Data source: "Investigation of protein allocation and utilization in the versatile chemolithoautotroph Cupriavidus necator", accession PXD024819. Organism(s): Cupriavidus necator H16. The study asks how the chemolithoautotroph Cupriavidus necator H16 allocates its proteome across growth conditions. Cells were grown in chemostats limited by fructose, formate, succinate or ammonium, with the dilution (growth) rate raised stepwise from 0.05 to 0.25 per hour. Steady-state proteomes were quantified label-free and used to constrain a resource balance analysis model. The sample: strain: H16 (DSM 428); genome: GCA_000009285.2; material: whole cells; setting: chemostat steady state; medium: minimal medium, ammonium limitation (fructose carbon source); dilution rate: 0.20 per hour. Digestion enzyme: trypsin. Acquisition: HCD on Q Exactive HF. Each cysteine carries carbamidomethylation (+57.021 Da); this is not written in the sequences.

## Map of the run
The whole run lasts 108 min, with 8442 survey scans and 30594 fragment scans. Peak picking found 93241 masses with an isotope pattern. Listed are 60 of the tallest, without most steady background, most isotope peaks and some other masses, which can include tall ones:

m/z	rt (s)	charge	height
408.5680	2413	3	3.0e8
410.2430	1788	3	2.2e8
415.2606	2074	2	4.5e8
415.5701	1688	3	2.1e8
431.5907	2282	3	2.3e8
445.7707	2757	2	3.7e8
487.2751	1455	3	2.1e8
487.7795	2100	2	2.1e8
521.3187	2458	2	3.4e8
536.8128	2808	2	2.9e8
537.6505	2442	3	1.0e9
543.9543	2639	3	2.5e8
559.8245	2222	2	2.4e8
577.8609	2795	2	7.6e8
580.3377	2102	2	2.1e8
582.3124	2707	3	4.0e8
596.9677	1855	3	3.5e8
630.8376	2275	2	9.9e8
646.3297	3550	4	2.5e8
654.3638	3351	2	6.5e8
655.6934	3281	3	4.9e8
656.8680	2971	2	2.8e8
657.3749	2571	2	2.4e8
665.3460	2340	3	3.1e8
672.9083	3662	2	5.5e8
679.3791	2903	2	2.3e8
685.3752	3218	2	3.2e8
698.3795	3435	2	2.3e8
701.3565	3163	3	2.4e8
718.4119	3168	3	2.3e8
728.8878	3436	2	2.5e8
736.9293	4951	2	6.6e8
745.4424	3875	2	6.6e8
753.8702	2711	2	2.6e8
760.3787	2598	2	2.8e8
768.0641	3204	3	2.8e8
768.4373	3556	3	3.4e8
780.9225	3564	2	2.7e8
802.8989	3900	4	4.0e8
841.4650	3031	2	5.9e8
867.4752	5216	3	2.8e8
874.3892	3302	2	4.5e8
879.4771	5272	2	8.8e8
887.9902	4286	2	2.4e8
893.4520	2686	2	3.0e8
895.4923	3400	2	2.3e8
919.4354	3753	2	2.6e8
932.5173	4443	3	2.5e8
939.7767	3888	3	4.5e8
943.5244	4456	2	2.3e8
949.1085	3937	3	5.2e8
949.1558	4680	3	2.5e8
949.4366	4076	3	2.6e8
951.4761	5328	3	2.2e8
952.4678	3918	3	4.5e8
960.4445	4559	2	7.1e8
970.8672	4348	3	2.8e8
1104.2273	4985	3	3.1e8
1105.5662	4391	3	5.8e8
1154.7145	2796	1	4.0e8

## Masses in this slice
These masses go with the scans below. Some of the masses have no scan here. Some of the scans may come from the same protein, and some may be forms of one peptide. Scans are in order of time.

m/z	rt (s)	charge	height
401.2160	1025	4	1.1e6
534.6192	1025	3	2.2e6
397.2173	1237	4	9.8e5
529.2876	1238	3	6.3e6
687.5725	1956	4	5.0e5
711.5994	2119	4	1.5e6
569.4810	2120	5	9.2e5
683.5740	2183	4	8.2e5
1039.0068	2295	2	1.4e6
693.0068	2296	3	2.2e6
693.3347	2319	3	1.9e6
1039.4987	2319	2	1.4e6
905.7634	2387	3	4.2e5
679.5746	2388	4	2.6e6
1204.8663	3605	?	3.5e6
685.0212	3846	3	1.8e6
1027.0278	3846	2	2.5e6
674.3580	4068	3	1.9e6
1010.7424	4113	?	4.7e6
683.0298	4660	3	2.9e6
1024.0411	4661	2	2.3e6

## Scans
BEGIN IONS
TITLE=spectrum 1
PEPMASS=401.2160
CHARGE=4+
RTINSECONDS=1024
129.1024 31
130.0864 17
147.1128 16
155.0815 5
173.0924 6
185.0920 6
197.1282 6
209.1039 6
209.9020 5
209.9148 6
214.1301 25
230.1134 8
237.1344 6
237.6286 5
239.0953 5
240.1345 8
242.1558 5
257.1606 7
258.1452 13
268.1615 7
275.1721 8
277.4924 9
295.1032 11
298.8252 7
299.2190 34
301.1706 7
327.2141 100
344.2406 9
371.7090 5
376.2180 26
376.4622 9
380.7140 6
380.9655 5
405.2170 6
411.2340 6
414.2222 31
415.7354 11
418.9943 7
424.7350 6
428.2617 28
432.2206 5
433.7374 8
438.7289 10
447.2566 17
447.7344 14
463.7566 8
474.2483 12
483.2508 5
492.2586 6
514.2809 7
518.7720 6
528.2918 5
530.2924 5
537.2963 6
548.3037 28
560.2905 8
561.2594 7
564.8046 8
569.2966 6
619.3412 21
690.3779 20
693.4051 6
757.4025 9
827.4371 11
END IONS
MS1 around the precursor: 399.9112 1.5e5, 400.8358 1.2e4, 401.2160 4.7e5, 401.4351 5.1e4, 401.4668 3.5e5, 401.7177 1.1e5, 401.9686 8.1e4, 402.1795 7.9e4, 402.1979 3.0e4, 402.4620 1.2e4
Candidate sequences:
#1 RGLM[+15.9949]TTVHAATATQK [almost certain]
Annotation: 129.1024 [y1-H2O], 130.0864 [y1-NH3], 147.1128 [y1], 155.0815 [int. AT-H2O], 173.0924 [int. AT], 209.1039 [int. HA], 214.1301 [b2], 230.1134 [int. TQ], 237.1344 [int. VH], 237.6286 [b4++], 257.1606 [y2-H2O], 258.1452 [y2-NH3], 275.1721 [y2], 299.2190 [a3], 301.1706 [y6-H2O++], 327.2141 [b3], 376.2180 [y3], 405.2170 [y8-H2O++], 414.2222 [y8++], 447.2566 [y4], 447.7344 [b8-H2O++], 463.7566 [y9++], 474.2483 [b4], 483.2508 [b9-H2O++], 492.2586 [b9++], 514.2809 [y10++], 518.7720 [b10-H2O++], 530.2924 [y5-H2O], 548.3037 [y5], 564.8046 [y11++], 569.2966 [b11-H2O++], 619.3412 [y6], 690.3779 [y7], 757.4025 [b7-H2O], 827.4371 [y8]

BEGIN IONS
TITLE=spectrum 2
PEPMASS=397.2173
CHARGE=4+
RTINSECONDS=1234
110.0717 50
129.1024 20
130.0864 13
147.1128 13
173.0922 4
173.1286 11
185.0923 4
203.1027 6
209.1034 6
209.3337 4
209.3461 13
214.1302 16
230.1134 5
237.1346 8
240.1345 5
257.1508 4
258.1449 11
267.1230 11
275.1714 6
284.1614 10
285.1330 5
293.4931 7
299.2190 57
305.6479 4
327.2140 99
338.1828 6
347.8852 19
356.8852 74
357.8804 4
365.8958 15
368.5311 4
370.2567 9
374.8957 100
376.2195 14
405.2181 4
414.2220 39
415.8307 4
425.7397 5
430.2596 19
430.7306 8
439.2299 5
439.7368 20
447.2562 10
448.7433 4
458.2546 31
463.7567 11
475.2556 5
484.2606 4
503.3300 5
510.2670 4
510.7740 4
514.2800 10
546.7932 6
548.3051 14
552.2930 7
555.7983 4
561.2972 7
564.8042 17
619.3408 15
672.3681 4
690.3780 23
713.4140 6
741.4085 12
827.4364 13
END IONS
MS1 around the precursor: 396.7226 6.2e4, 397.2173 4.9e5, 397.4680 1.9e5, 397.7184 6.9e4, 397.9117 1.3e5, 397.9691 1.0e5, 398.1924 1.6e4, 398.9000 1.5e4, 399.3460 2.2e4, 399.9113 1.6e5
Compared with scan 1, this peptide measures about 15.99 Da lighter. The peaks in common include scan 1's y5, y6, y7, y8, y8++, y9++, y10++ and y11++. Shifted by that mass, divided by the ion's charge: scan 1's b4 to 458.2546, b9++ to 484.2606.
Candidate sequences:
#1 RGLMTTVHAATATQK [almost certain]
Annotation: 110.0717 [immonium H], 129.1024 [y1-H2O], 130.0864 [y1-NH3], 147.1128 [y1], 173.0922 [int. AT], 185.0923 [int. TT-H2O], 203.1027 [int. TT], 209.1034 [int. HA], 214.1302 [b2], 230.1134 [int. TQ], 237.1346 [int. VH], 258.1449 [y2-NH3], 275.1714 [y2], 299.2190 [a3], 327.2140 [b3], 338.1828 [int. TVH], 376.2195 [y3], 405.2181 [y8-H2O++], 414.2220 [y8++], 430.2596 [a4], 439.2299 [int. TTVH], 439.7368 [b8-H2O++], 447.2562 [y4], 448.7433 [b8++], 458.2546 [b4], 463.7567 [y9++], 475.2556 [b9-H2O++], 484.2606 [b9++], 510.7740 [b10-H2O++], 514.2800 [y10++], 548.3051 [y5], 555.7983 [y11-H2O++], 561.2972 [b11-H2O++], 564.8042 [y11++], 619.3408 [y6], 672.3681 [y7-H2O], 690.3780 [y7], 741.4085 [b7-H2O], 827.4364 [y8]

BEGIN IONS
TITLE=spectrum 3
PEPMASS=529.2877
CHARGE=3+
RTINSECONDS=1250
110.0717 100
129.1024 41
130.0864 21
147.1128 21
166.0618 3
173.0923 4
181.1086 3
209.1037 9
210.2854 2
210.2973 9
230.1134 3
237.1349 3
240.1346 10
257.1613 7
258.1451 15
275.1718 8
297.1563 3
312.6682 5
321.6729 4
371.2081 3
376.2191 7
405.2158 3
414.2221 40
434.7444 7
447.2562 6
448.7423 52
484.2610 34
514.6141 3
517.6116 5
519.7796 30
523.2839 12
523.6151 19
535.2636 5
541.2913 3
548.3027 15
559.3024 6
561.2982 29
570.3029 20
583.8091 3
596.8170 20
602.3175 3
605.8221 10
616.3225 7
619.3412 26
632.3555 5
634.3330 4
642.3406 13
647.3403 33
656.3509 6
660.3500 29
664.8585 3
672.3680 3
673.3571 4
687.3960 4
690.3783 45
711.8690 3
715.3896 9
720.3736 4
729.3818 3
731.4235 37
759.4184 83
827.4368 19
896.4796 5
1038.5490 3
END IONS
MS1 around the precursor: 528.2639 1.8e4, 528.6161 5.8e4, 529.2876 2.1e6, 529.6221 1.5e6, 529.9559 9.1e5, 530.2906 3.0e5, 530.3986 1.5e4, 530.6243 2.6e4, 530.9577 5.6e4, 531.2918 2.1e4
Same neutral mass as scan 2, in a different charge state and at about the same time. Recurring here: scan 2's y2, y3, y4, y5, y6, y7, y8 and y8++.
Candidate sequences:
#1 RGLMTTVHAATATQK [almost certain]
Annotation: 110.0717 [immonium H], 129.1024 [y1-H2O], 130.0864 [y1-NH3], 147.1128 [y1], 173.0923 [int. AT], 181.1086 [int. HA-CO], 209.1037 [int. HA], 230.1134 [int. TQ], 237.1349 [int. VH], 257.1613 [y2-H2O], 258.1451 [y2-NH3], 275.1718 [y2], 321.6729 [b6-H2O++], 371.2081 [b7-H2O++], 376.2191 [y3], 405.2158 [y8-H2O++], 414.2221 [y8++], 447.2562 [y4], 448.7423 [b8++], 484.2610 [b9++], 519.7796 [b10++], 523.2839 [p-H2O+++], 523.6151 [p-NH3+++], 541.2913 [b5-H2O], 548.3027 [y5], 559.3024 [b5], 561.2982 [b11-H2O++], 570.3029 [b11++], 596.8170 [b12-H2O++], 602.3175 [y6-NH3], 605.8221 [b12++], 619.3412 [y6], 632.3555 [a6], 642.3406 [b6-H2O], 647.3403 [b13-H2O++], 656.3509 [b13++], 660.3500 [b6], 672.3680 [y7-H2O], 673.3571 [y7-NH3], 690.3783 [y7], 720.3736 [b14++], 731.4235 [a7], 759.4184 [b7], 827.4368 [y8], 896.4796 [b8], 1038.5490 [b10]

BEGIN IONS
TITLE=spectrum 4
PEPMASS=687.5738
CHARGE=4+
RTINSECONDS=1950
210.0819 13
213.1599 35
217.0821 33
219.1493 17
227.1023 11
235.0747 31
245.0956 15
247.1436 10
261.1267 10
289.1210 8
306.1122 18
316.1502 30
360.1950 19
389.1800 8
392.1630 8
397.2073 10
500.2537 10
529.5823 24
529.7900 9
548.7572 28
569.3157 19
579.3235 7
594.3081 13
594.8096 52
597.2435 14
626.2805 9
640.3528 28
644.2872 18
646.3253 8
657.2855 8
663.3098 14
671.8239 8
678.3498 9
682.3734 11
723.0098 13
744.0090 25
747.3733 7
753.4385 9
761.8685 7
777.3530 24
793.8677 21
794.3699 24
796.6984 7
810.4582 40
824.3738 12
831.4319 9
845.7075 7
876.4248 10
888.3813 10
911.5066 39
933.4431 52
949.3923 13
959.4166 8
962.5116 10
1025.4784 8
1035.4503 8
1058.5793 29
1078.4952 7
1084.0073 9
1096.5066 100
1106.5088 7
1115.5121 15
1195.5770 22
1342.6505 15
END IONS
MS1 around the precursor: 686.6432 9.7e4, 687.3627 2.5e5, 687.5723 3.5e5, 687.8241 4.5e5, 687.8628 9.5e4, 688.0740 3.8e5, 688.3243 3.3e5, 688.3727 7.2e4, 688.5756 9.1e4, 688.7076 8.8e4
Candidate sequences:
#1 VIM[+15.9949]SAPSKDDTPM[+15.9949]FVYGVNHESYK [almost certain]
Annotation: 213.1599 [b2], 217.0821 [int. DT], 219.1493 [int. FV-CO], 235.0747 [int. M[+15.9949]S], 245.0956 [int. PM[+15.9949]], 247.1436 [int. FV], 261.1267 [int. IM[+15.9949]], 306.1122 [int. M[+15.9949]SA], 360.1950 [b3], 389.1800 [y6++], 392.1630 [int. PM[+15.9949]F], 397.2073 [y3], 500.2537 [b5-H2O], 529.5823 [y13+++], 548.7572 [y9++], 644.2872 [int. PSKDDT], 663.3098 [y5], 671.8239 [y11++], 744.0090 [y19+++], 761.8685 [y13-CH4SO++], 777.3530 [y6], 793.8677 [y13++], 794.3699 [y13++ isotope], 796.6984 [y21+++], 845.7075 [y22+++], 876.4248 [y7], 933.4431 [y8], 959.4166 [y16++], 1078.4952 [y9-H2O], 1096.5066 [y9], 1106.5088 [y19-H2O++], 1115.5121 [y19++], 1195.5770 [y10], 1342.6505 [y11]

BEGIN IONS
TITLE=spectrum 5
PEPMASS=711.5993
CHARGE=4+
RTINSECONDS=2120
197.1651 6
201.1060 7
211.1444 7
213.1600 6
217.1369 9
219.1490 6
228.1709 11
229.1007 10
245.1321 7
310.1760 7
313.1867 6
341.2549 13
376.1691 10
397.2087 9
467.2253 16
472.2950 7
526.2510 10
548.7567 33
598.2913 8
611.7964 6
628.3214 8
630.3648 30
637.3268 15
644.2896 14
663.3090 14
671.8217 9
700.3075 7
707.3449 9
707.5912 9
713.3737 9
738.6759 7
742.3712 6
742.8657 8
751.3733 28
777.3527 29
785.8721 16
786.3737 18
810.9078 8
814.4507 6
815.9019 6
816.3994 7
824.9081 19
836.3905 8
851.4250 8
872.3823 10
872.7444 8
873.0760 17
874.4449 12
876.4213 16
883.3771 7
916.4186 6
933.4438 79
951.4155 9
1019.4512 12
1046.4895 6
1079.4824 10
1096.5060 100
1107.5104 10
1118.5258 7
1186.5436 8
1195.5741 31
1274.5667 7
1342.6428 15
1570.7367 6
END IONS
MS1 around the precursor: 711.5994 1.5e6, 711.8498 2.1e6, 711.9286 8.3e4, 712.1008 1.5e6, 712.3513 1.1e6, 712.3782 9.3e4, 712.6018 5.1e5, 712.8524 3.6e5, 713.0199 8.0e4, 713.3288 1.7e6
Relative to scan 4, this peptide measures about 96.10 Da heavier. The peaks in common include scan 4's y6, y7, y8, y9, y9++, y10, y11 and y11++.
Candidate sequences:
#1 KVIMSAPSKDDTPMFVYGVNHESYK [almost certain]
Annotation: 201.1060 [int. PM-CO], 211.1444 [b2-NH3], 213.1600 [int. VI], 217.1369 [int. IM-CO], 228.1709 [b2], 229.1007 [int. PM], 245.1321 [int. IM], 310.1760 [y2], 313.1867 [int. PSK], 341.2549 [b3], 376.1691 [int. PMF], 397.2087 [y3], 467.2253 [y8++], 472.2950 [b4], 526.2510 [y4], 548.7567 [y9++], 598.2913 [y10++], 628.3214 [b12-H2O++], 630.3648 [b6], 637.3268 [b12++], 644.2896 [int. PSKDDT], 663.3090 [y5], 671.8217 [y11++], 707.3449 [p-NH3++++], 707.5912 [p-NH3++++ isotope], 738.6759 [y19+++], 742.3712 [b14-H2O++], 742.8657 [b14-NH3++], 751.3733 [b14++], 777.3527 [y6], 785.8721 [y13++], 786.3737 [y13++ isotope], 814.4507 [b8], 815.9019 [b15-H2O++], 816.3994 [b22+++], 824.9081 [b15++], 836.3905 [y14++], 872.7444 [y23+++], 873.0760 [y23+++ isotope], 874.4449 [b16++], 876.4213 [y7], 916.4186 [y8-NH3], 933.4438 [y8], 951.4155 [y16++], 1079.4824 [y9-NH3], 1096.5060 [y9], 1107.5104 [y19++], 1186.5436 [y21++], 1195.5741 [y10], 1342.6428 [y11], 1570.7367 [y13]

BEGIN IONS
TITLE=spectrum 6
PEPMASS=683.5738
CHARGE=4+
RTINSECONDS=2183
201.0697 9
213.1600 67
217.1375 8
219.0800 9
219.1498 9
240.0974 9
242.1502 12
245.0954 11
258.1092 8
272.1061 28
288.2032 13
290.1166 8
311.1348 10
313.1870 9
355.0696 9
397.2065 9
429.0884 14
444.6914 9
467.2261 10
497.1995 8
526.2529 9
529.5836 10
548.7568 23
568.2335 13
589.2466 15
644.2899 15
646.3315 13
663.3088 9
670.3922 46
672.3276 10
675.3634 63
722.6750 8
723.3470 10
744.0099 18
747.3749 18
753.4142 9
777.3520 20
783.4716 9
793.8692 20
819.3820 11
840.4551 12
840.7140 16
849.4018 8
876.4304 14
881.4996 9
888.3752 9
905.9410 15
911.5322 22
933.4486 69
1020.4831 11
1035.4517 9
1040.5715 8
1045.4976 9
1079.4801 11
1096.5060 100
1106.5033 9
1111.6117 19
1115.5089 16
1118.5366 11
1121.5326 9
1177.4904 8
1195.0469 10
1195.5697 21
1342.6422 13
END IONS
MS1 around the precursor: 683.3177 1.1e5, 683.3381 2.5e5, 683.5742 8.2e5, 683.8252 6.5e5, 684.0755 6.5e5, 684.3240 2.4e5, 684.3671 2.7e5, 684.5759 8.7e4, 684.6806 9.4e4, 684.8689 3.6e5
Against scan 4, the neutral mass is about 16.00 Da lighter. Recurring here: scan 4's y9, y9++, y10, y11, y13++, y13+++, y19++ and y19+++.
Candidate sequences:
#1 VIMSAPSKDDTPM[+15.9949]FVYGVNHESYK [almost certain]
Annotation: 201.0697 [int. MS-H2O], 213.1600 [b2], 219.0800 [int. MS], 245.0954 [int. PM[+15.9949]], 272.1061 [int. MSA-H2O], 290.1166 [int. MSA], 313.1870 [int. PSK], 397.2065 [y3], 467.2261 [y8++], 526.2529 [y4], 529.5836 [y13+++], 548.7568 [y9++], 644.2899 [int. PSKDDT], 663.3088 [y5], 744.0099 [y19+++], 777.3520 [y6], 793.8692 [y13++], 933.4486 [y8], 1079.4801 [y9-NH3], 1096.5060 [y9], 1106.5033 [y19-H2O++], 1115.5089 [y19++], 1195.5697 [y10], 1342.6422 [y11]

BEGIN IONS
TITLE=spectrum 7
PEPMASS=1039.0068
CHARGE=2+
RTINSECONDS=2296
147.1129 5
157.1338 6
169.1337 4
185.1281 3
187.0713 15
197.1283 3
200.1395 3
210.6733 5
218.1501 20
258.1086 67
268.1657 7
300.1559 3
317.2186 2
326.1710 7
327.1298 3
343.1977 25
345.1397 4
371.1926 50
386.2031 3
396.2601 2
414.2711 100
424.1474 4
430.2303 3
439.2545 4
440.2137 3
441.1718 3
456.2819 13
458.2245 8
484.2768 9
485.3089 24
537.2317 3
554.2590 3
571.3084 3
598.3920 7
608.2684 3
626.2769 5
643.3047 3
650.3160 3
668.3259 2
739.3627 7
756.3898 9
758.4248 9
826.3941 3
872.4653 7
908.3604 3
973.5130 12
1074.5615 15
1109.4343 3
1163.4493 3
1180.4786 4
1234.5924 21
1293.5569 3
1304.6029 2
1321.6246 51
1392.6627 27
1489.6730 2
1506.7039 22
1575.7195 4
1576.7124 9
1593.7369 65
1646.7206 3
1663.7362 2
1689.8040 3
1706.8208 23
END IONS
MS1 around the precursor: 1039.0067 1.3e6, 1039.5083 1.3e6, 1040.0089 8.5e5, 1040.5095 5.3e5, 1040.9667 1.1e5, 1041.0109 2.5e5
Candidate sequences:
#1 GEAIISNASCTTNCLAPVAK [almost certain]
Annotation: 147.1129 [y1], 157.1338 [int. AI-CO], 169.1337 [int. PV-CO], 185.1281 [int. AI], 187.0713 [b2], 197.1283 [int. PV], 200.1395 [y2-H2O], 218.1501 [y2], 258.1086 [b3], 268.1657 [int. APV], 317.2186 [y3], 343.1977 [a4], 371.1926 [b4], 386.2031 [int. ISNA], 396.2601 [y4-H2O], 414.2711 [y4], 456.2819 [a5], 484.2768 [b5], 485.3089 [y5], 571.3084 [b6], 598.3920 [y6], 668.3259 [b7-NH3], 739.3627 [b8-NH3], 756.3898 [b8], 758.4248 [y7], 826.3941 [b9-NH3], 872.4653 [y8], 973.5130 [y9], 1074.5615 [y10], 1234.5924 [y11], 1304.6029 [y12-NH3], 1321.6246 [y12], 1392.6627 [y13], 1489.6730 [y14-NH3], 1506.7039 [y14], 1575.7195 [y15-H2O], 1576.7124 [y15-NH3], 1593.7369 [y15], 1646.7206 [b16-NH3], 1663.7362 [b16], 1689.8040 [y16-NH3], 1706.8208 [y16]

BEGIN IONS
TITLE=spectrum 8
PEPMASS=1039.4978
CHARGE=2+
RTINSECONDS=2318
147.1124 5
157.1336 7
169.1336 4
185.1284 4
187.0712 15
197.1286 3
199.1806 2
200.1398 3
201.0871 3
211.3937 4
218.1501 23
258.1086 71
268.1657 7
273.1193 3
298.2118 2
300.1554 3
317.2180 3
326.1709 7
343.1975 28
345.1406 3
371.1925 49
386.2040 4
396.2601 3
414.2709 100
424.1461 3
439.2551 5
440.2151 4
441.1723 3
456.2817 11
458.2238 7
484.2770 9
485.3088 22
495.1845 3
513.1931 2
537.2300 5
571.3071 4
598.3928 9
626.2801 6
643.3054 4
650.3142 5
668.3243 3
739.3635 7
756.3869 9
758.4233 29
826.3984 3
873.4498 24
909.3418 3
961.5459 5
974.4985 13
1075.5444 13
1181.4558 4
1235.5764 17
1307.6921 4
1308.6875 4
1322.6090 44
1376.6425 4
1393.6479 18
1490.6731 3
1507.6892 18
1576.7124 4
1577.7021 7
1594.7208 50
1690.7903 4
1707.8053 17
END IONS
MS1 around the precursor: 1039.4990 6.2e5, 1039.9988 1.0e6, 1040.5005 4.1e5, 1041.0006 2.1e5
Relative to scan 7, this peptide measures about 0.98 Da heavier. The peaks in common include scan 7's b8, y1, y2, y3, y4, y5, y6 and y7. Moved by the same mass: scan 7's y8 to 873.4498, y9 to 974.4985, y10 to 1075.5444, y11 to 1235.5764, y12 to 1322.6090.
Candidate sequences:
#1 GEAIISNASCTTN[+0.9840]CLAPVAK [almost certain]
Annotation: 147.1124 [y1], 157.1336 [int. AI-CO], 169.1336 [int. PV-CO], 185.1284 [int. AI], 187.0712 [b2], 197.1286 [int. PV], 200.1398 [y2-H2O], 201.0871 [int. EA], 218.1501 [y2], 258.1086 [b3], 268.1657 [int. APV], 273.1193 [int. SNA], 298.2118 [int. AII], 317.2180 [y3], 343.1975 [a4], 371.1925 [b4], 386.2040 [int. ISNA], 396.2601 [y4-H2O], 414.2709 [y4], 456.2817 [a5], 484.2770 [b5], 485.3088 [y5], 571.3071 [b6], 598.3928 [y6], 668.3243 [b7-NH3], 739.3635 [b8-NH3], 756.3869 [b8], 758.4233 [y7], 826.3984 [b9-NH3], 873.4498 [y8], 974.4985 [y9], 1075.5444 [y10], 1235.5764 [y11], 1322.6090 [y12], 1393.6479 [y13], 1490.6731 [y14-NH3], 1507.6892 [y14], 1576.7124 [y15-H2O], 1577.7021 [y15-NH3], 1594.7208 [y15], 1690.7903 [y16-NH3], 1707.8053 [y16]

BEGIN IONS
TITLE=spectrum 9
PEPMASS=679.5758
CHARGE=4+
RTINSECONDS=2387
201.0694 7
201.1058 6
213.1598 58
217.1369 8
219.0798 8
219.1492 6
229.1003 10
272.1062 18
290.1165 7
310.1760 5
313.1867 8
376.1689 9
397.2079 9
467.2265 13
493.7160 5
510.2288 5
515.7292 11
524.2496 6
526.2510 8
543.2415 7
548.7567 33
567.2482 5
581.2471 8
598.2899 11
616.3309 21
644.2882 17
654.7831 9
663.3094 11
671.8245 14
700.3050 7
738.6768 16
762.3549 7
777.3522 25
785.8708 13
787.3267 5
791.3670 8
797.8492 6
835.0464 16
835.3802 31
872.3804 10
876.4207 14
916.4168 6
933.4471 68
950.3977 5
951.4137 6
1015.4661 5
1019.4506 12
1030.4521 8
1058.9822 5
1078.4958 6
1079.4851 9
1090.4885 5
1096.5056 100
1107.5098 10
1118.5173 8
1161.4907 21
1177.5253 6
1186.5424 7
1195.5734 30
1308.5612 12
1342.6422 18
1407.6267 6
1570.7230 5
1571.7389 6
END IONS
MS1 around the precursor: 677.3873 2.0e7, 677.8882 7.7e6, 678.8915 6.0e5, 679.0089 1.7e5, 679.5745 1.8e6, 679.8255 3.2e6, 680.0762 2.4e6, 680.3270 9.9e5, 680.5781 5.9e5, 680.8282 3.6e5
Compared with scan 6, this peptide measures about 15.99 Da lighter. Recurring here: that scan's y5, y6, y8, y8++, y9, y9++, y10 and y11. Shifted by that mass, divided by the ion's charge: that scan's y13++ to 785.8708, y13+++ to 524.2496, y19++ to 1107.5098, y19+++ to 738.6768.
Candidate sequences:
#1 VIMSAPSKDDTPMFVYGVNHESYK [almost certain]
Annotation: 201.0694 [int. MS-H2O], 201.1058 [int. PM-CO], 213.1598 [b2], 219.0798 [int. MS], 229.1003 [int. PM], 272.1062 [int. MSA-H2O], 290.1165 [int. MSA], 310.1760 [y2], 313.1867 [int. PSK], 376.1689 [int. PMF], 397.2079 [y3], 467.2265 [y8++], 524.2496 [y13+++], 526.2510 [y4], 543.2415 [int. PSKDD], 548.7567 [y9++], 598.2899 [y10++], 644.2882 [int. PSKDDT], 663.3094 [y5], 671.8245 [y11++], 738.6768 [y19+++], 762.3549 [y20+++], 777.3522 [y6], 785.8708 [y13++], 791.3670 [y21+++], 835.0464 [y22+++], 835.3802 [y22+++ isotope], 876.4207 [y7], 916.4168 [y8-NH3], 933.4471 [y8], 951.4137 [y16++], 1015.4661 [y17++], 1058.9822 [y18++], 1078.4958 [y9-H2O], 1079.4851 [y9-NH3], 1096.5056 [y9], 1107.5098 [y19++], 1186.5424 [y21++], 1195.5734 [y10], 1342.6422 [y11], 1570.7230 [y13], 1571.7389 [y13 isotope]

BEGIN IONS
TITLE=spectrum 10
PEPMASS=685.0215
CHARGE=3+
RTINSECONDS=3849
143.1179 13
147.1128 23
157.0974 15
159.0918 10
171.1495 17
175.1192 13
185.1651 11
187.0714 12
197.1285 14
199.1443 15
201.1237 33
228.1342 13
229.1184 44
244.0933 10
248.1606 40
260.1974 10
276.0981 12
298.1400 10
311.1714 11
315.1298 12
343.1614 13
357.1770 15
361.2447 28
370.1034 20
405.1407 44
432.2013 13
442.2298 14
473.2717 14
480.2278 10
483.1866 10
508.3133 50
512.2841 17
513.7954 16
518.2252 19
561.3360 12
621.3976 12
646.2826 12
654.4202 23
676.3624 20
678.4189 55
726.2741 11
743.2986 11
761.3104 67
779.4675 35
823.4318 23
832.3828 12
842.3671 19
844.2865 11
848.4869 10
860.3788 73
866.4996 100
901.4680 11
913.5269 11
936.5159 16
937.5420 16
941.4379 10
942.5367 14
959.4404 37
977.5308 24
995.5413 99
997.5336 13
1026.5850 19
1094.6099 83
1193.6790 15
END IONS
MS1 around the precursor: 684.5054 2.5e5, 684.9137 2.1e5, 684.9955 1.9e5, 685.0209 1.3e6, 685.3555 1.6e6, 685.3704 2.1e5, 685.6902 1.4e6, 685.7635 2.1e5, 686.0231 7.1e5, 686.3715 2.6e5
Candidate sequences:
#1 W[+31.9898]GEIGADVVVESTGIFLTK [highly likely]
Annotation: 147.1128 [y1], 159.0918 [immonium W], 171.1495 [int. VV-CO], 187.0714 [int. GE], 199.1443 [int. VV], 201.1237 [int. VE-CO], 229.1184 [int. VE], 244.0933 [int. GAD], 248.1606 [y2], 276.0981 [b2], 343.1614 [int. GADV], 357.1770 [int. GEIG], 361.2447 [y3], 405.1407 [b3], 508.3133 [y4], 518.2252 [b4], 621.3976 [y5], 646.2826 [b6], 678.4189 [y6], 743.2986 [b7-H2O], 761.3104 [b7], 779.4675 [y7], 832.3828 [a8], 842.3671 [b8-H2O], 848.4869 [y8-H2O], 860.3788 [b8], 866.4996 [y8], 941.4379 [b9-H2O], 959.4404 [b9], 977.5308 [y9-H2O], 995.5413 [y9], 1094.6099 [y10], 1193.6790 [y11]

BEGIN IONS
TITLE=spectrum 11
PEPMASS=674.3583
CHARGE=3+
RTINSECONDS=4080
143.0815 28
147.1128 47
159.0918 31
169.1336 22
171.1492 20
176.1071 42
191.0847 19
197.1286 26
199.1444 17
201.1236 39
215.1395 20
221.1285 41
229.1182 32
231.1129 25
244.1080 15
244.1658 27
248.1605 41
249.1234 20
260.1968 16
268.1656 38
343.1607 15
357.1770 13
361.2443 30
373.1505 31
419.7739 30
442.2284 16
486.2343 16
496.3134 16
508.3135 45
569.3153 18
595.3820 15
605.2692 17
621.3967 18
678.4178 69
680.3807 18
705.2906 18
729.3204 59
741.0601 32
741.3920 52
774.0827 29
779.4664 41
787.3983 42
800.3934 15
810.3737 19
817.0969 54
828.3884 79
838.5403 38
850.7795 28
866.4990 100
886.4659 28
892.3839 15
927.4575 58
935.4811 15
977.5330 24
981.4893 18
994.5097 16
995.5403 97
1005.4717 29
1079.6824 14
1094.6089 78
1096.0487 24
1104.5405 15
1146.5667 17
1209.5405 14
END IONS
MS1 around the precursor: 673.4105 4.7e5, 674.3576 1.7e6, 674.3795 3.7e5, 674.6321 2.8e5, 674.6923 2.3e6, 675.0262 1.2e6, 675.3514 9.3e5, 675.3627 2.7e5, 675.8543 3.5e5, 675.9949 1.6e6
Compared with scan 10, the neutral mass is about 31.99 Da lighter. The peaks in common include that scan's y3, y4, y5, y6, y7, y8, y9 and y10. Shifted by that mass: that scan's b2 to 244.1080, b3 to 373.1505, b4 to 486.2343, b7 to 729.3204, b8 to 828.3884.
Candidate sequences:
#1 WGEIGADVVVESTGIFLTK [almost certain]
Annotation: 147.1128 [y1], 159.0918 [immonium W], 171.1492 [int. VV-CO], 197.1286 [int. LT-H2O], 199.1444 [int. VV], 201.1236 [int. VE-CO], 215.1395 [int. LT], 229.1182 [int. VE], 244.1080 [b2], 248.1605 [y2], 343.1607 [int. GADV], 357.1770 [int. GEIG], 361.2443 [y3], 373.1505 [b3], 486.2343 [b4], 508.3135 [y4], 621.3967 [y5], 678.4178 [y6], 729.3204 [b7], 779.4664 [y7], 800.3934 [a8], 810.3737 [b8-H2O], 828.3884 [b8], 866.4990 [y8], 927.4575 [b9], 977.5330 [y9-H2O], 995.5403 [y9], 1094.6089 [y10]

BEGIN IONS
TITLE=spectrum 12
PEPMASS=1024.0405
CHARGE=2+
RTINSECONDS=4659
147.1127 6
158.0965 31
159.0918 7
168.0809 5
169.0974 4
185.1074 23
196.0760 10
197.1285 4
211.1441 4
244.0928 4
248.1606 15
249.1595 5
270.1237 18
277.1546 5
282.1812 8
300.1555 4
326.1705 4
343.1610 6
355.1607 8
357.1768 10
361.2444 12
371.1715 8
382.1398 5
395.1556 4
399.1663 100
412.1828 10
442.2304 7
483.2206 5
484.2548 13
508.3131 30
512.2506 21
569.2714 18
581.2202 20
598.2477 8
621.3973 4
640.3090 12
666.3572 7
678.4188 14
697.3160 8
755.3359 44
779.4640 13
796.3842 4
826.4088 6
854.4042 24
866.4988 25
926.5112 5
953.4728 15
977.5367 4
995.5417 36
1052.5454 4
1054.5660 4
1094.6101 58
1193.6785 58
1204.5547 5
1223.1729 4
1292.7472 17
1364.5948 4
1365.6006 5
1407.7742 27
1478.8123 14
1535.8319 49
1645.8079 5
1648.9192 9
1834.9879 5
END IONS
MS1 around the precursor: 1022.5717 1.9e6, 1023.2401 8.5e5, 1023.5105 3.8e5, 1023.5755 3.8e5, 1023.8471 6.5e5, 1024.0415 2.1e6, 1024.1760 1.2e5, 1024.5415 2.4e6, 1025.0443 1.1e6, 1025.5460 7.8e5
Compared with scan 11, the neutral mass is about 26.01 Da heavier. Recurring here: scan 11's y3, y4, y5, y6, y7, y8, y9 and y10. Shifted by that mass: scan 11's b2 to 270.1237, b3 to 399.1663, b4 to 512.2506, b7 to 755.3359, b8 to 854.4042.
Candidate sequences:
#1 [+26.0157]-WGEIGADVVVESTGIFLTK [highly likely]
Annotation: 147.1127 [y1], 159.0918 [immonium W], 185.1074 [a1], 244.0928 [int. GAD], 248.1606 [y2], 270.1237 [b2], 300.1555 [int. GEI], 343.1610 [int. GADV], 357.1768 [int. GEIG], 361.2444 [y3], 371.1715 [a3], 399.1663 [b3], 484.2548 [a4], 508.3131 [y4], 512.2506 [b4], 569.2714 [b5], 621.3973 [y5], 640.3090 [b6], 678.4188 [y6], 755.3359 [b7], 779.4640 [y7], 826.4088 [a8], 854.4042 [b8], 866.4988 [y8], 953.4728 [b9], 977.5367 [y9-H2O], 995.5417 [y9], 1052.5454 [b10], 1094.6101 [y10], 1193.6785 [y11], 1292.7472 [y12], 1407.7742 [y13], 1478.8123 [y14], 1535.8319 [y15], 1648.9192 [y16], 1834.9879 [y18]

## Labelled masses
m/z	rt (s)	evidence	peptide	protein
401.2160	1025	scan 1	RGLM[+15.9949]TTVHAATATQK	gapA
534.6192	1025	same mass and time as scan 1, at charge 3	RGLM[+15.9949]TTVHAATATQK	gapA
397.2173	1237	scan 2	RGLMTTVHAATATQK	gapA
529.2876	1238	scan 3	RGLMTTVHAATATQK	gapA
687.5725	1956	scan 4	VIM[+15.9949]SAPSKDDTPM[+15.9949]FVYGVNHESYK	gapA
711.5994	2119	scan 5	KVIMSAPSKDDTPMFVYGVNHESYK	gapA
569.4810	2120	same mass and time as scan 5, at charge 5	KVIMSAPSKDDTPMFVYGVNHESYK	gapA
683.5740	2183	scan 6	VIMSAPSKDDTPM[+15.9949]FVYGVNHESYK	gapA
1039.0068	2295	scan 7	GEAIISNASCTTNCLAPVAK	gapA
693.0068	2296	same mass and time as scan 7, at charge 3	GEAIISNASCTTNCLAPVAK	gapA
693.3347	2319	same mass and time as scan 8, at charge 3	GEAIISNASCTTN[+0.9840]CLAPVAK	gapA
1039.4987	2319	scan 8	GEAIISNASCTTN[+0.9840]CLAPVAK	gapA
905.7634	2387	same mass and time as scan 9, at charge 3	VIMSAPSKDDTPMFVYGVNHESYK	gapA
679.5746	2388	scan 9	VIMSAPSKDDTPMFVYGVNHESYK	gapA
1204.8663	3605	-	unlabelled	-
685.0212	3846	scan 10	W[+31.9898]GEIGADVVVESTGIFLTK	gapA
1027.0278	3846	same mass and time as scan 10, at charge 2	W[+31.9898]GEIGADVVVESTGIFLTK	gapA
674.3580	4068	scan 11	WGEIGADVVVESTGIFLTK	gapA
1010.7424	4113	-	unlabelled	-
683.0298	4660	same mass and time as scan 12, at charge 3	[+26.0157]-WGEIGADVVVESTGIFLTK	gapA
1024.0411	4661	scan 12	[+26.0157]-WGEIGADVVVESTGIFLTK	gapA

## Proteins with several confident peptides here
- Scans 1, 2, 3, 4, 5, 6, 7, 8, 9, 10, 11 and 12: 5 peptides of Glyceraldehyde-3-phosphate dehydrogenase (gapA, Q0K700). These scans cover residues 86-104, 117-161 and 171-185 of its 332 residues.